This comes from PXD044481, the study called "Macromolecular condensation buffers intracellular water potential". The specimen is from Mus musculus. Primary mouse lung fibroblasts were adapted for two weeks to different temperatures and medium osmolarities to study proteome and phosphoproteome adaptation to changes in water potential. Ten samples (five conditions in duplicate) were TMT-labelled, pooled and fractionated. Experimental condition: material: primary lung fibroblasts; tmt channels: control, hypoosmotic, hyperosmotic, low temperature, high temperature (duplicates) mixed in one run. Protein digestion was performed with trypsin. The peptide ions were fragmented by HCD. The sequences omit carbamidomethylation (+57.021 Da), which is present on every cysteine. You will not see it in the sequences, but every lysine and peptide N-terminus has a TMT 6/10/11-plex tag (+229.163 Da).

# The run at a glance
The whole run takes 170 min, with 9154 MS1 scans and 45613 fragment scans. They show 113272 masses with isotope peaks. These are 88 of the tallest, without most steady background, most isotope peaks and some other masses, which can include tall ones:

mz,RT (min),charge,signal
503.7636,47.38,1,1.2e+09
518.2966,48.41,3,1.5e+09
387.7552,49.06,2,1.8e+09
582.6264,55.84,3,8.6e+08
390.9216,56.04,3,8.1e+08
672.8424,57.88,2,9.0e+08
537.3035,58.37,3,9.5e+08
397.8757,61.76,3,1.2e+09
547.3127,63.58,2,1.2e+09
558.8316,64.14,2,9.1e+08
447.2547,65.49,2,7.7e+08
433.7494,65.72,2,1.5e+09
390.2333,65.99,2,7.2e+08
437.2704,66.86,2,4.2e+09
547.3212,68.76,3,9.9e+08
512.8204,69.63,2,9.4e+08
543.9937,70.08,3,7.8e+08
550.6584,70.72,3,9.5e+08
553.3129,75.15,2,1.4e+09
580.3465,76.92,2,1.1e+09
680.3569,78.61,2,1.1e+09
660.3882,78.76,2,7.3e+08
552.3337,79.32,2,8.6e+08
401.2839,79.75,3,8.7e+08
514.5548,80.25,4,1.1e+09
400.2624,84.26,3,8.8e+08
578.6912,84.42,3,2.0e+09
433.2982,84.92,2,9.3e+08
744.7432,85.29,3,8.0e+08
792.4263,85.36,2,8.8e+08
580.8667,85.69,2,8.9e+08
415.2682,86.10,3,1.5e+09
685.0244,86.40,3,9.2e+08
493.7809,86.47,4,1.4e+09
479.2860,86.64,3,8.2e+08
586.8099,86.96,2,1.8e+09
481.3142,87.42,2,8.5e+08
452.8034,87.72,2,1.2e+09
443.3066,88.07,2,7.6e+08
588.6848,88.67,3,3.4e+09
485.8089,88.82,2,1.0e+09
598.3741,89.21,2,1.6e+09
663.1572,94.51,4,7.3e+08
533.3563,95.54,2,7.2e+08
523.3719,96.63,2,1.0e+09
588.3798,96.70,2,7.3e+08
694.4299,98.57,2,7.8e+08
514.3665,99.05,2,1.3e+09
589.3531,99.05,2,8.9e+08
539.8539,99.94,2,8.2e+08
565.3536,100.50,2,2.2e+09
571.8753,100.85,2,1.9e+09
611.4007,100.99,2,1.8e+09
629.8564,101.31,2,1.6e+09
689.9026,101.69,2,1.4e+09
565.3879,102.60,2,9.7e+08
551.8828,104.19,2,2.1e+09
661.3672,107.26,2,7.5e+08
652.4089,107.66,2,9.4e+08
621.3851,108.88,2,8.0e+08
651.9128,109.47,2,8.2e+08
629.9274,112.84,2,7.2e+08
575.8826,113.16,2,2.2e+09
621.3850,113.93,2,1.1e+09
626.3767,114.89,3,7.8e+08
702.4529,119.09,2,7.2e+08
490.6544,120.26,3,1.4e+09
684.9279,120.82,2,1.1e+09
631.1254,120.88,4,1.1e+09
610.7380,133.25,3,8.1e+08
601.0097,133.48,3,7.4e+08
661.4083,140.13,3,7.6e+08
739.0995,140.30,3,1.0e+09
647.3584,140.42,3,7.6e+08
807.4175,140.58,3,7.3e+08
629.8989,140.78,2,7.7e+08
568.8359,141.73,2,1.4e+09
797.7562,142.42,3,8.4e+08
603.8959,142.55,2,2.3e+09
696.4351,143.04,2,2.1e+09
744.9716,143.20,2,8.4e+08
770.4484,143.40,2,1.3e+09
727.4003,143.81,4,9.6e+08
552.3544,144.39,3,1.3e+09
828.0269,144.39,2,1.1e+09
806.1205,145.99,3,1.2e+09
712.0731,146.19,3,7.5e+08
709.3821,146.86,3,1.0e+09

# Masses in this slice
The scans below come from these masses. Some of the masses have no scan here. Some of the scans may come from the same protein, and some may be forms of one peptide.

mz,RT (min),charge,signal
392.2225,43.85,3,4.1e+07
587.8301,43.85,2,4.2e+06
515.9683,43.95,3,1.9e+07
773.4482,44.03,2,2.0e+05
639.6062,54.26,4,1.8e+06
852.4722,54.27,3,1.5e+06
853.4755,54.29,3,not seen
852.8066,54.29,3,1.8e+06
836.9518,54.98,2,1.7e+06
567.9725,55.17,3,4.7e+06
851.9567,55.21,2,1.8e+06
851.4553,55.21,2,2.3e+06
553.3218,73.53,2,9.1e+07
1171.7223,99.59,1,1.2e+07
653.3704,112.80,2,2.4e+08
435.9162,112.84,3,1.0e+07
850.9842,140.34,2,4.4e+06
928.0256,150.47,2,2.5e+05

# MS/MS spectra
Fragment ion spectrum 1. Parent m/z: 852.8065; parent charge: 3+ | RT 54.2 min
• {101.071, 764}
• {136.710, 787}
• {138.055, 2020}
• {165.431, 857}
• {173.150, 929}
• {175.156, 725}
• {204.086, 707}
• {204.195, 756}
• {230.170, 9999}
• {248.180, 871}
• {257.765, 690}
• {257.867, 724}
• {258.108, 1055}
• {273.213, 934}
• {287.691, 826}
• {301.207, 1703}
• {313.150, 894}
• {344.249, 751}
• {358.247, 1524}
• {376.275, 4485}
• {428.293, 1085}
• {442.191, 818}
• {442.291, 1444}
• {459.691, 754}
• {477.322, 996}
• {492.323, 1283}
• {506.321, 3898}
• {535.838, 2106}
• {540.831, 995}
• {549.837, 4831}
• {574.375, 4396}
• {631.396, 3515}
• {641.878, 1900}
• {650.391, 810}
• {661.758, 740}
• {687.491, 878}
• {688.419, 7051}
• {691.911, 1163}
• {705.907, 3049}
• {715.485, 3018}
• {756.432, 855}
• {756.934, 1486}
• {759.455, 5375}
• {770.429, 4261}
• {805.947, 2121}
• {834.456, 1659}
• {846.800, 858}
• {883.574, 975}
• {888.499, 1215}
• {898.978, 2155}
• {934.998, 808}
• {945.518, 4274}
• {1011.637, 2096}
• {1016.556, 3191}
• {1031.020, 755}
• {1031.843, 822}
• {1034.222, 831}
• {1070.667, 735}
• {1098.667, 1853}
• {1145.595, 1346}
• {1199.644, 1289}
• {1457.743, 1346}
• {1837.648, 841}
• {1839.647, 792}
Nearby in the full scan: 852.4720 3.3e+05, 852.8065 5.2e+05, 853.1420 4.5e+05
Ranking:
#1 AGKPAQSPSQEAGEAGGPTK isolated at M+1 - 0.99
Protein: Tyrosine-protein kinase ABL1 (Abl1, P00520)
Matched peaks: immonium Q (101.071), tag ion (230.170), QE internal (258.108), a1 (273.213), y3++ (287.691), b1 (301.207), QSP internal (313.150), b3++ (358.247), y1 (376.275), PSQE internal (442.191), b5++ (442.291), y2 (477.322), b6++ (506.321), b7-H2O++ (540.831), b7++ (549.837), y3 (574.375), y4 (631.396), b9++ (641.878), a3 (687.491), y5 (688.419), b10++ (705.907), b3 (715.485), y6 (759.455), b11++ (770.429), b12++ (805.947), b13++ (834.456), prec-NH3+++ (846.800), b5 (883.574), y7 (888.499), b14++ (898.978), y8 (945.518), b6 (1011.637), y9 (1016.556), a7 (1070.667), b7 (1098.667), y10 (1145.595), y13 (1457.743)

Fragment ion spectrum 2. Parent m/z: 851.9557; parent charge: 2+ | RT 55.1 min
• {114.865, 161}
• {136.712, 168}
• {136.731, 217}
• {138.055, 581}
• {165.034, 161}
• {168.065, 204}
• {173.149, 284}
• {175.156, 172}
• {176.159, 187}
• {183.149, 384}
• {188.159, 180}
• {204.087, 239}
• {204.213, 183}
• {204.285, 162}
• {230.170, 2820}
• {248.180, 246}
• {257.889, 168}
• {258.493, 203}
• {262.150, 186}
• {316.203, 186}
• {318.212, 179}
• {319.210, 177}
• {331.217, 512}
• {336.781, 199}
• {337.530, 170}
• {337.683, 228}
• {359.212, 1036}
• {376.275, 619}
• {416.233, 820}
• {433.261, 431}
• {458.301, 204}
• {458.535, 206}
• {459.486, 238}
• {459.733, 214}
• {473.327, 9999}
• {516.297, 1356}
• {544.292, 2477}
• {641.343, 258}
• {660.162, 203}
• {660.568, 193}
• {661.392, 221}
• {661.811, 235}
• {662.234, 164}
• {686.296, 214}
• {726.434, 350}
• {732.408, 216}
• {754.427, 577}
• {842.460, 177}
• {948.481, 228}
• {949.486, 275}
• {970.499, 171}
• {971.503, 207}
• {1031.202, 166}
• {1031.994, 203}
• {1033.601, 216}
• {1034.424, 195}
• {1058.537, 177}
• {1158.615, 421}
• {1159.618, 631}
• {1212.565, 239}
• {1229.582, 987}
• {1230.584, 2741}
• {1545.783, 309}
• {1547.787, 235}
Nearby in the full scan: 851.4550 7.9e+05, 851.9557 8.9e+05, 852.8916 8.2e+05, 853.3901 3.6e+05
Ranking:
#1 EGQPISESGDPK isolated at M+1 - 0.99
Protein: Signal-induced proliferation-associated protein 1 (Sipa1, P46062)
Matched peaks: tag ion (230.170), a1 (331.217), b1 (359.212), y1 (376.275), b2 (416.233), y2 (473.327), a3 (516.297), b3 (544.292), b4 (641.343), a5 (726.434), y5 (732.408), b5 (754.427), y7 (948.481), y7 isotope (949.486), b7 (970.499), b7 isotope (971.503), y9 (1158.615), y9 isotope (1159.618), b10-NH3 (1212.565), b10 (1229.582), b10 isotope (1230.584)

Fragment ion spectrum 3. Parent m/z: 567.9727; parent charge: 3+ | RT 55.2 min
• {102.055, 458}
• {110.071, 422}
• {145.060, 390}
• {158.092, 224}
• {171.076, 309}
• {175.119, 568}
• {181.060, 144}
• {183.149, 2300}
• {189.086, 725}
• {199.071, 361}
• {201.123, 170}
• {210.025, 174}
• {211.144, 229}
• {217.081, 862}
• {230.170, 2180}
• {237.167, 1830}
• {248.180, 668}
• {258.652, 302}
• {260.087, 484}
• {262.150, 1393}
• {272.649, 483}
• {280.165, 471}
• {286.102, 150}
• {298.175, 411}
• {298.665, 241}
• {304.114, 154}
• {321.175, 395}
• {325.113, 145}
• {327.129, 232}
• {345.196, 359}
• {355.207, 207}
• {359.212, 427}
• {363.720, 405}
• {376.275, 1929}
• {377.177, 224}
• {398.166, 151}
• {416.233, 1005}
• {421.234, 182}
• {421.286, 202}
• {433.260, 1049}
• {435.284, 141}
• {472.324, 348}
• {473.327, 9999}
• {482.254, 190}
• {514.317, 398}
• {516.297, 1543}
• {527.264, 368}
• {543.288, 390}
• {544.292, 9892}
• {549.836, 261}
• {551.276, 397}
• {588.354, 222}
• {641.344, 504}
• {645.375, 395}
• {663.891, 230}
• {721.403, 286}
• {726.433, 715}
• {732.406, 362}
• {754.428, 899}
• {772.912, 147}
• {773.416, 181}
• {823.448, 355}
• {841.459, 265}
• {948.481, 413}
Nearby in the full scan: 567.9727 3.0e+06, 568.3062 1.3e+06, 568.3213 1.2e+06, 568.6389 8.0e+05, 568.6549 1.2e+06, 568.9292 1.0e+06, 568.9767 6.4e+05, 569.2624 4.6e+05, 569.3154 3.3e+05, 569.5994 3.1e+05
Ranking:
#1 EGQPISESGDPK - 0.99
Protein: Signal-induced proliferation-associated protein 1 (Sipa1, P46062)
Matched peaks: immonium E (102.055), SG internal (145.060), PI-CO internal (183.149), SE-CO internal (189.086), SE-H2O internal (199.071), IS internal (201.123), PI internal (211.144), SE internal (217.081), tag ion (230.170), y2++ (237.167), SGD internal (260.087), PIS-H2O internal (280.165), SES-H2O internal (286.102), PIS internal (298.175), SES internal (304.114), b1 (359.212), y1 (376.275), b2 (416.233), y2 (473.327), a3 (516.297), b3-NH3 (527.264), b3 (544.292), y3 (588.354), b4 (641.344), y4 (645.375), a5 (726.433), y5 (732.406), b5 (754.428), b6-H2O (823.448), b6 (841.459), y7 (948.481)

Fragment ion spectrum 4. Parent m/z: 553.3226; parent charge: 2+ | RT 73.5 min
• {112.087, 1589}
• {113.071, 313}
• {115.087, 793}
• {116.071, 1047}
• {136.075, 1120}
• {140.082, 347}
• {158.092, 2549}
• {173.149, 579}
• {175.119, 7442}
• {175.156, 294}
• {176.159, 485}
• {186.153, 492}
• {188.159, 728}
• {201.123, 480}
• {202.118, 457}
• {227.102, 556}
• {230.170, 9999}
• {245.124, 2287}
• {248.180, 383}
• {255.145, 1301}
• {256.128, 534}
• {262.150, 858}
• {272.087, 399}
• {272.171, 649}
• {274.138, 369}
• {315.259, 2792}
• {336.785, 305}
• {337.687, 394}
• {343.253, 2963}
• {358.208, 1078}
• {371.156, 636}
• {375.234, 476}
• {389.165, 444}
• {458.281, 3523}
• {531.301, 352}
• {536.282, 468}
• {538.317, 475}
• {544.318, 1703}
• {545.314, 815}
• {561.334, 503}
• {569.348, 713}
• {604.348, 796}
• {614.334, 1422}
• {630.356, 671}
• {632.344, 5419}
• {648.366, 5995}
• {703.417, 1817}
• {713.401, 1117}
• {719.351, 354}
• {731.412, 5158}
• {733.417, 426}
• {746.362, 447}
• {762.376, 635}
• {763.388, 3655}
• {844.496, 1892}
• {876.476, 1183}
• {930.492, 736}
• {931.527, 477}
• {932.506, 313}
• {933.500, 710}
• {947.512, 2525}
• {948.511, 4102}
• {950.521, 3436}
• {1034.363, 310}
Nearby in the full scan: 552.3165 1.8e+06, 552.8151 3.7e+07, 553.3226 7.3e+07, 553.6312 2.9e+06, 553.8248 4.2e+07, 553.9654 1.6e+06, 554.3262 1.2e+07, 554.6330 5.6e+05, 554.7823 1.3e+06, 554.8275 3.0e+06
Ranking:
#1 IDSSVLSR - 0.99
Protein: Monoglyceride lipase (Mgll, O35678)
Matched peaks: immonium R-NH3 (112.087), y1-NH3 (158.092), y1 (175.119), LS internal (201.123), tag ion (230.170), y2-NH3 (245.124), SSV-H2O internal (256.128), y2 (262.150), SSV internal (274.138), a1 (315.259), b1 (343.253), y3-NH3 (358.208), y3 (375.234), DSSV internal (389.165), b2 (458.281), prec-H2O++ (544.318), b3 (545.314), y5 (561.334), a4 (604.348), b4-H2O (614.334), y6-H2O (630.356), b4 (632.344), y6 (648.366), a5 (703.417), b5-H2O (713.401), b5 (731.412), y7-NH3 (746.362), y7 (763.388), b6 (844.496), b7 (931.527)

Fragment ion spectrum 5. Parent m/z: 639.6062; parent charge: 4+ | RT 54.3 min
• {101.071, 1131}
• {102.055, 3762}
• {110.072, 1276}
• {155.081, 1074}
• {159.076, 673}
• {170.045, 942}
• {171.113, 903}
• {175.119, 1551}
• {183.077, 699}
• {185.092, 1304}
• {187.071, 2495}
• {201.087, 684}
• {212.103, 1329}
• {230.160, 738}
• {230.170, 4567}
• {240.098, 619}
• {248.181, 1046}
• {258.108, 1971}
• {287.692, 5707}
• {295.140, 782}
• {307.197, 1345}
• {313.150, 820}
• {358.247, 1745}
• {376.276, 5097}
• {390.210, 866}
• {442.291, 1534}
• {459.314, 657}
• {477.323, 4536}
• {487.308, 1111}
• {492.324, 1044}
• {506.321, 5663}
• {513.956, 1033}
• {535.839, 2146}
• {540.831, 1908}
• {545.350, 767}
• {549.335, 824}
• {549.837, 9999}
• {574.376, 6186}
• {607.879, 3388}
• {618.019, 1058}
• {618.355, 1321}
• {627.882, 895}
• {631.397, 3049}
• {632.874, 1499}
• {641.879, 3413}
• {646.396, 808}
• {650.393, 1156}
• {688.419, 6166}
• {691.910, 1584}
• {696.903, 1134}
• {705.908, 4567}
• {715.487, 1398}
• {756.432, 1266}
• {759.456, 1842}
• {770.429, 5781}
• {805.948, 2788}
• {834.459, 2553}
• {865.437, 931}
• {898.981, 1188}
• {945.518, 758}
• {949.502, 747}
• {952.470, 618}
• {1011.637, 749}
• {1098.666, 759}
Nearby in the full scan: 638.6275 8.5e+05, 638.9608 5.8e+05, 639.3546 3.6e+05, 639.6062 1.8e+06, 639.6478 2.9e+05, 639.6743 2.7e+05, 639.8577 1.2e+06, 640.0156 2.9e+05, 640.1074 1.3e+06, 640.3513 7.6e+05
Ranking:
#1 AGKPAQSPSQEAGEAGGPTK - 0.99
Protein: Tyrosine-protein kinase ABL1 (Abl1, P00520)
Matched peaks: immonium Q (101.071), immonium E (102.055), GP internal (155.081), GE-CO internal (159.076), EA-H2O internal (183.077), SP internal (185.092), GE internal (187.071), EA internal (201.087), GGP internal (212.103), y2-H2O++ (230.160), tag ion (230.170), QE-H2O internal (240.098), QE internal (258.108), y3++ (287.692), QSP-H2O internal (295.140), y4-H2O++ (307.197), QSP internal (313.150), b3++ (358.247), y1 (376.276), b5++ (442.291), y2-H2O (459.314), y2 (477.323), b6++ (506.321), b7-H2O++ (540.831), b7++ (549.837), y3 (574.376), y4 (631.397), b9-H2O++ (632.874), b9++ (641.879), y5 (688.419), b10-H2O++ (696.903), b10++ (705.908), b3 (715.487), y6 (759.456), b11++ (770.429), b12++ (805.948), b13++ (834.459), b14++ (898.981), y8 (945.518), b6 (1011.637), b7 (1098.666)

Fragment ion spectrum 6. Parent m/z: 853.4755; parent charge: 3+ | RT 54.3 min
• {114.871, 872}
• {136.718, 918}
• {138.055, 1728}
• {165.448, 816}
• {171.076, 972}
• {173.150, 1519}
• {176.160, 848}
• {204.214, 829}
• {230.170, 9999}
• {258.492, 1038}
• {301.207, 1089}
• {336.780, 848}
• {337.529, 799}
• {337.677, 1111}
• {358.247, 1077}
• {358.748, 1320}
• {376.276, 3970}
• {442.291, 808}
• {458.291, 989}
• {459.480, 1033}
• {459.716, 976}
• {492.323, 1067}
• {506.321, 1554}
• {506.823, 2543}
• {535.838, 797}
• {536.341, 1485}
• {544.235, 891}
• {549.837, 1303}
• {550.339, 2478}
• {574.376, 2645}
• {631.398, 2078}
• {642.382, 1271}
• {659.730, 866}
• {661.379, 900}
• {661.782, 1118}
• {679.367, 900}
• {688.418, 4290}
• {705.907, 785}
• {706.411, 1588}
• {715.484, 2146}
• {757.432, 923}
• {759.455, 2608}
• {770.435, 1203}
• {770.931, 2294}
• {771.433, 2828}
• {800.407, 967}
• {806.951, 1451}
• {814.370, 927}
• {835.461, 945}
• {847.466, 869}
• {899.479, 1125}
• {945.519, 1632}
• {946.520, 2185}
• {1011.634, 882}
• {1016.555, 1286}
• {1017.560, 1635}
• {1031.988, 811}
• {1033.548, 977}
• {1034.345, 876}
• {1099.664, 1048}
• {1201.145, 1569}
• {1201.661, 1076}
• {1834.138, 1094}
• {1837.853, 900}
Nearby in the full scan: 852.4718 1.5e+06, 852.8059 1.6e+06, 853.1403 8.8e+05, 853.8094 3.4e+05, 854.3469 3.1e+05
Ranking:
#1 AGKPAQSPSQEAGEAGGPTK isolated at M+3 - 0.99
Protein: Tyrosine-protein kinase ABL1 (Abl1, P00520)
Matched peaks: tag ion (230.170), b1 (301.207), b3++ (358.247), b3++ isotope (358.748), y1 (376.276), b5++ (442.291), b6++ (506.321), b6++ isotope (506.823), b7++ (549.837), b7++ isotope (550.339), y3 (574.376), y4 (631.398), y5 (688.418), b10++ (705.907), b10++ isotope (706.411), b3 (715.484), y6 (759.455), b11++ (770.435), b11++ isotope (770.931), b11++ 2nd isotope (771.433), y8 (945.519), y8 isotope (946.520), b6 (1011.634), y9 (1016.555), y9 isotope (1017.560)

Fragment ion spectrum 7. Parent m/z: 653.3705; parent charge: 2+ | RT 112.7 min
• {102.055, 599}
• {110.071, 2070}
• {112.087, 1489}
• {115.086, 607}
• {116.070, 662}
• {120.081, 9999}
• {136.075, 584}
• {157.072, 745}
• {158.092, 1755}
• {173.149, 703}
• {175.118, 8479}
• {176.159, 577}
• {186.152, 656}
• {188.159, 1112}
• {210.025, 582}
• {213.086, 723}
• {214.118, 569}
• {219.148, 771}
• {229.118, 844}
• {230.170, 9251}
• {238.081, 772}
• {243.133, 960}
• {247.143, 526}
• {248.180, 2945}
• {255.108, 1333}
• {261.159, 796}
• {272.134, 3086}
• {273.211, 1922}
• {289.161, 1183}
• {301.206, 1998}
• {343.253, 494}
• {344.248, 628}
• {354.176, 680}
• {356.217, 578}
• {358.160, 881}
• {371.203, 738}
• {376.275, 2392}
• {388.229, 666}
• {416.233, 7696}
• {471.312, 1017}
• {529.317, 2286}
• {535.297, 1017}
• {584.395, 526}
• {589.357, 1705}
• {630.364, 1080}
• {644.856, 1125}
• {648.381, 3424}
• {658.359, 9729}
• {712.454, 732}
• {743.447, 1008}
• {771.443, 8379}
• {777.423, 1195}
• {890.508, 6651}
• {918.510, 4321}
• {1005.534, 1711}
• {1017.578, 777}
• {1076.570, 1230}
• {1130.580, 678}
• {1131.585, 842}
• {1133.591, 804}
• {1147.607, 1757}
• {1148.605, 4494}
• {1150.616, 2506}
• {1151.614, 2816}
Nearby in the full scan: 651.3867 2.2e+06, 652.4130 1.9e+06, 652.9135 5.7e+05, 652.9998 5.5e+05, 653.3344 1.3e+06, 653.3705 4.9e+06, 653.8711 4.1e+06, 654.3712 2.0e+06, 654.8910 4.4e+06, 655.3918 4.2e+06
Ranking:
#1 ADIELFVNR - 0.99
Protein: Transmembrane 9 superfamily member 2 (Tm9sf2, P58021)
Matched peaks: immonium E (102.055), immonium R-NH3 (112.087), immonium F (120.081), y1-NH3 (158.092), y1 (175.118), VN internal (214.118), FV-CO internal (219.148), DI internal (229.118), tag ion (230.170), IE internal (243.133), FV internal (247.143), LF internal (261.159), y2-NH3 (272.134), a1 (273.211), y2 (289.161), b1 (301.206), IEL internal (356.217), DIE internal (358.160), y3-NH3 (371.203), y3 (388.229), b2 (416.233), b3 (529.317), y4 (535.297), a4 (630.364), prec-NH3++ (644.856), y5 (648.381), b4 (658.359), a5 (743.447), b5 (771.443), y6 (777.423), y7 (890.508), b6 (918.510), y8 (1005.534), b7 (1017.578)

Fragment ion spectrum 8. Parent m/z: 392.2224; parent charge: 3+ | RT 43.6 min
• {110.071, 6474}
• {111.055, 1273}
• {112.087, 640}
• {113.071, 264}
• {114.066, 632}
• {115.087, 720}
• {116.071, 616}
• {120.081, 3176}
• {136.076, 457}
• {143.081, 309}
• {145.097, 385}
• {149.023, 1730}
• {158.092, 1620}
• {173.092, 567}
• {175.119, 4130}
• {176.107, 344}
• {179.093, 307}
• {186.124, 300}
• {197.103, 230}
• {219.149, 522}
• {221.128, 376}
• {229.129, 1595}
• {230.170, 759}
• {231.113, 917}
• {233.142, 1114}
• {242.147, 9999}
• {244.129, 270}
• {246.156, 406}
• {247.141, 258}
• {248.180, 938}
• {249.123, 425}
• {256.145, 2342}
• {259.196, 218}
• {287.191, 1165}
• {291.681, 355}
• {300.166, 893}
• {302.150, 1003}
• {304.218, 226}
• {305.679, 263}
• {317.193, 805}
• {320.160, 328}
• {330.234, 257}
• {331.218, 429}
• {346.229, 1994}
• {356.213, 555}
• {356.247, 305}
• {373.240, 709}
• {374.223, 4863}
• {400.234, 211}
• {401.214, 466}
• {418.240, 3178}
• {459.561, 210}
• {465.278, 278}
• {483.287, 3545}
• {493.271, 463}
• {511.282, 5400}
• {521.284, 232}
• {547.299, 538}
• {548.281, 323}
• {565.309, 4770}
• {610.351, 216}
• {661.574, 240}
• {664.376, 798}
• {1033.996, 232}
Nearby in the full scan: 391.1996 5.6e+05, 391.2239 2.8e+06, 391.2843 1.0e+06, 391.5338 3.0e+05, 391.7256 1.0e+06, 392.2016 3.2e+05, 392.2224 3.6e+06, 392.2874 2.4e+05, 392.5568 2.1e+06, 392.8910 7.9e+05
Ranking:
#1 GSHVFTAAR - 0.99
Protein: Lupus La protein homolog (Ssb, P32067)
Matched peaks: immonium H (110.071), immonium R-NH3 (112.087), AA-CO internal (115.087), immonium F (120.081), AA internal (143.081), TA-CO internal (145.097), y1-NH3 (158.092), TA internal (173.092), y1 (175.119), FT-CO internal (221.128), y2-NH3 (229.129), tag ion (230.170), FT-H2O internal (231.113), TAA internal (244.129), y2 (246.156), b3-H2O++ (247.141), FT internal (249.123), b3++ (256.145), a1 (259.196), b1 (287.191), y3-NH3 (300.166), FTA-H2O internal (302.150), b4++ (305.679), y3 (317.193), FTA internal (320.160), a2 (346.229), b2-H2O (356.213), b2 (374.223), y4-H2O (400.234), y4 (418.240), a3 (483.287), b3-H2O (493.271), b3 (511.282), y5-H2O (547.299), y5-NH3 (548.281), y5 (565.309), b4 (610.351), y6 (664.376)

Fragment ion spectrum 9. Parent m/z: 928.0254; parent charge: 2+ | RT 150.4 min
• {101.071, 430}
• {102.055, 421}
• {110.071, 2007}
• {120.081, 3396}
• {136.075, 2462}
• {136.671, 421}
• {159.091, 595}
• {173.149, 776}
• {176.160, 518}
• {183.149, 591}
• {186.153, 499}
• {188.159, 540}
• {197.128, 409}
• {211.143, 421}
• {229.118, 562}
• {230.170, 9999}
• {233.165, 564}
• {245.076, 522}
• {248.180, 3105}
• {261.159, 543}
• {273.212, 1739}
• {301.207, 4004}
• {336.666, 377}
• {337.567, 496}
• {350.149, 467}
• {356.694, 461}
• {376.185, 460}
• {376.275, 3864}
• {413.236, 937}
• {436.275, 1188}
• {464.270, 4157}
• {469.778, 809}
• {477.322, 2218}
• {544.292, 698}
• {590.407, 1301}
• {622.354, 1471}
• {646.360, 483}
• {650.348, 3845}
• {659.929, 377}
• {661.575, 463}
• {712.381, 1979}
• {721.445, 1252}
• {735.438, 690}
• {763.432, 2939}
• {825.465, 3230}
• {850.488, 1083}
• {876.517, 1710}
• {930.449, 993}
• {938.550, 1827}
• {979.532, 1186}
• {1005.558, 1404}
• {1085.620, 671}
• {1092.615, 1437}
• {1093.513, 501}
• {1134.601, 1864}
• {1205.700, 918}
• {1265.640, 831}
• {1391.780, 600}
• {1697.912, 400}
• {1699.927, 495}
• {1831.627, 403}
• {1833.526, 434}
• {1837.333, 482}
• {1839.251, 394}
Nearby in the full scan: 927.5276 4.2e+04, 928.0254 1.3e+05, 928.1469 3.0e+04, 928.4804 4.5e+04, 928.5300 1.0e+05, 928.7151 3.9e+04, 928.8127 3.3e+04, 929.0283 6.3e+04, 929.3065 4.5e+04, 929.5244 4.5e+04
Ranking:
#1 AYWLLEEMLTK - 0.99
Protein: BAG family molecular chaperone regulator 4 (Bag4, Q8CI61)
Matched peaks: immonium E (102.055), immonium Y (136.075), immonium W (159.091), tag ion (230.170), a1 (273.212), b1 (301.207), YW internal (350.149), y1 (376.275), a2 (436.275), b2 (464.270), y2 (477.322), y3 (590.407), a3 (622.354), b3 (650.348), y4 (721.445), a4 (735.438), b4 (763.432), y5 (850.488), b5 (876.517), y6 (979.532), b6 (1005.558), y7 (1092.615), b7 (1134.601), y8 (1205.700), b8 (1265.640), y9 (1391.780)

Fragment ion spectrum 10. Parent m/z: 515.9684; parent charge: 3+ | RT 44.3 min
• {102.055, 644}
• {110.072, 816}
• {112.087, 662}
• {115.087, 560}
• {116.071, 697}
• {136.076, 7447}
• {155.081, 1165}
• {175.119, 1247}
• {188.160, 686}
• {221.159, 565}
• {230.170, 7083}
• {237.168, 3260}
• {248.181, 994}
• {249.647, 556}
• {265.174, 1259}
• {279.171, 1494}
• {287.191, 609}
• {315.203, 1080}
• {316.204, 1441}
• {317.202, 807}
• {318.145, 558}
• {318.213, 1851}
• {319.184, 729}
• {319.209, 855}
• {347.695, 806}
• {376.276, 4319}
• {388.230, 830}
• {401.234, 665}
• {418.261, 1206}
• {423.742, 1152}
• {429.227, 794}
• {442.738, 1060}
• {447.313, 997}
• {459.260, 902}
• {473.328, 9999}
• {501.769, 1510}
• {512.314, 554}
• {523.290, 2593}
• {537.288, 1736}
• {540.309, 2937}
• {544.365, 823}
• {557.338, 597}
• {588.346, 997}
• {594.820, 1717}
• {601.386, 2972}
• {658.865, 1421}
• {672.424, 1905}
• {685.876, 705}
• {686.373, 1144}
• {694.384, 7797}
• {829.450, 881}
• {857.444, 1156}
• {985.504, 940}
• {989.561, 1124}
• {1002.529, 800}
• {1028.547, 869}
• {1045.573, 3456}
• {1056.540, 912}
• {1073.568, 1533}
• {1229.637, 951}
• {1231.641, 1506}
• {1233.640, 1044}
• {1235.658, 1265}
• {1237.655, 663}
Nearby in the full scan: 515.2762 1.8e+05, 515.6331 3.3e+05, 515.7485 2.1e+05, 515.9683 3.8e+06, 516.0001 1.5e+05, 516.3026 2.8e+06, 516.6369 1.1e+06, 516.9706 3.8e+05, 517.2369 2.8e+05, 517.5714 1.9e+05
Ranking:
#1 GNRPGYAGAPK - 0.99
Protein: Lupus La protein homolog (Ssb, P32067)
Matched peaks: immonium R-NH3 (112.087), immonium Y (136.076), PG internal (155.081), tag ion (230.170), y2++ (237.168), b3++ (279.171), b1 (287.191), PGY internal (318.145), b4-NH3++ (319.184), b5-NH3++ (347.695), y1 (376.276), b2 (401.234), b6-NH3++ (429.227), y2 (473.328), b8++ (501.769), b9++ (537.288), b3-NH3 (540.309), y3 (544.365), b3 (557.338), y4 (601.386), y5 (672.424), b5-NH3 (694.384), b6-NH3 (857.444), b8-NH3 (985.504), y8 (989.561), b8 (1002.529), a9 (1045.573), b9-NH3 (1056.540), b9 (1073.568)

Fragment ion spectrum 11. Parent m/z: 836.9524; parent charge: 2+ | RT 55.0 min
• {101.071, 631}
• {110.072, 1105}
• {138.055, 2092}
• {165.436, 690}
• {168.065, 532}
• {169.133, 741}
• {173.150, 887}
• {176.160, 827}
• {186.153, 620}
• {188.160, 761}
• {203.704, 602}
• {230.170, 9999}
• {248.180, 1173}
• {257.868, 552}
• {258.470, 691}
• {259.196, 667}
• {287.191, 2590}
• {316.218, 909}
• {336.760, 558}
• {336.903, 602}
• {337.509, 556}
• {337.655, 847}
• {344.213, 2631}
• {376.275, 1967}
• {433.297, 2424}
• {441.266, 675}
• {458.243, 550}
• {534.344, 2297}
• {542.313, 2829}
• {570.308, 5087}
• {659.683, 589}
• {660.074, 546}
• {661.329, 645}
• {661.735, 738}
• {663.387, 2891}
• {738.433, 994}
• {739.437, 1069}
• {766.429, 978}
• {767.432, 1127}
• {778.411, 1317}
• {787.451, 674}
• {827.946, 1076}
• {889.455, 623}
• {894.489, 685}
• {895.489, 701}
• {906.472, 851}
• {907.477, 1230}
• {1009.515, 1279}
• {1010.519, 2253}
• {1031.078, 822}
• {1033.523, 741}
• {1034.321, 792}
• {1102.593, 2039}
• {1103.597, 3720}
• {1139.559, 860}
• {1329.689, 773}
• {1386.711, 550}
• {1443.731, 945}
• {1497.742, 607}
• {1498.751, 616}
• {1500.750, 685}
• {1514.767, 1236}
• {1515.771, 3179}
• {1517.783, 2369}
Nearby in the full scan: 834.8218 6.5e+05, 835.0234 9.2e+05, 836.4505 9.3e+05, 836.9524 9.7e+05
Ranking:
#1 GGPEPVQDETGK isolated at M+1 - 0.99
Protein: Signal-induced proliferation-associated protein 1 (Sipa1, P46062)
Matched peaks: immonium Q (101.071), tag ion (230.170), a1 (259.196), b1 (287.191), a2 (316.218), b2 (344.213), y1 (376.275), y2 (433.297), b3 (441.266), y3 (534.344), a4 (542.313), b4 (570.308), y4 (663.387), a6 (738.433), a6 isotope (739.437), b6 (766.429), b6 isotope (767.432), y5 (778.411), b7 (894.489), b7 isotope (895.489), y6 (906.472), y6 isotope (907.477), b8 (1009.515), b8 isotope (1010.519), y8 (1102.593), y8 isotope (1103.597)

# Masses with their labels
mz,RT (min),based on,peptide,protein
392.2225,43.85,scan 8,GSHVFTAAR,Ssb
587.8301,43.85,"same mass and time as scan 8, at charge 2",GSHVFTAAR,Ssb
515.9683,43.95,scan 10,GNRPGYAGAPK,Ssb
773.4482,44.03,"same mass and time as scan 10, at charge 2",GNRPGYAGAPK,Ssb
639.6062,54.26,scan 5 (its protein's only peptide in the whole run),AGKPAQSPSQEAGEAGGPTK,Abl1 (rests on one peptide)
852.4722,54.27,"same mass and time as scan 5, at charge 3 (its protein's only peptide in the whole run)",AGKPAQSPSQEAGEAGGPTK,Abl1 (rests on one peptide)
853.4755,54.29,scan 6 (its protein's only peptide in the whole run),AGKPAQSPSQEAGEAGGPTK isolated at M+3,Abl1 (rests on one peptide)
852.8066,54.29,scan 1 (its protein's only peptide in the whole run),AGKPAQSPSQEAGEAGGPTK isolated at M+1,Abl1 (rests on one peptide)
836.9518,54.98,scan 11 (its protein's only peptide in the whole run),GGPEPVQDETGK isolated at M+1,Sipa1 (rests on one peptide)
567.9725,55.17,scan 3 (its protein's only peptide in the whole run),EGQPISESGDPK,Sipa1 (rests on one peptide)
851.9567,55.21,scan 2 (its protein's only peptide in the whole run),EGQPISESGDPK isolated at M+1,Sipa1 (rests on one peptide)
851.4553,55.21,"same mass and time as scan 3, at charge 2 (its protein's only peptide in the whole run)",EGQPISESGDPK,Sipa1 (rests on one peptide)
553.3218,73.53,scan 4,IDSSVLSR,Mgll
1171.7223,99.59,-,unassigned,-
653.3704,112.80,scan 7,ADIELFVNR,Tm9sf2
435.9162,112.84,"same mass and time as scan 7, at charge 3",ADIELFVNR,Tm9sf2
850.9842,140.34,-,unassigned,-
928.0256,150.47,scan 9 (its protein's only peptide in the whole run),AYWLLEEMLTK,Bag4 (rests on one peptide)

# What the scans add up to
- Scans 2, 3 and 11: 2 peptides of Signal-induced proliferation-associated protein 1 (Sipa1, P46062). These scans cover residues 781-792 and 944-955 of its 1037 residues.
- Scans 8 and 10: 2 peptides of Lupus La protein homolog (Ssb, P32067). These scans cover residues 341-349 and 357-367 of its 415 residues.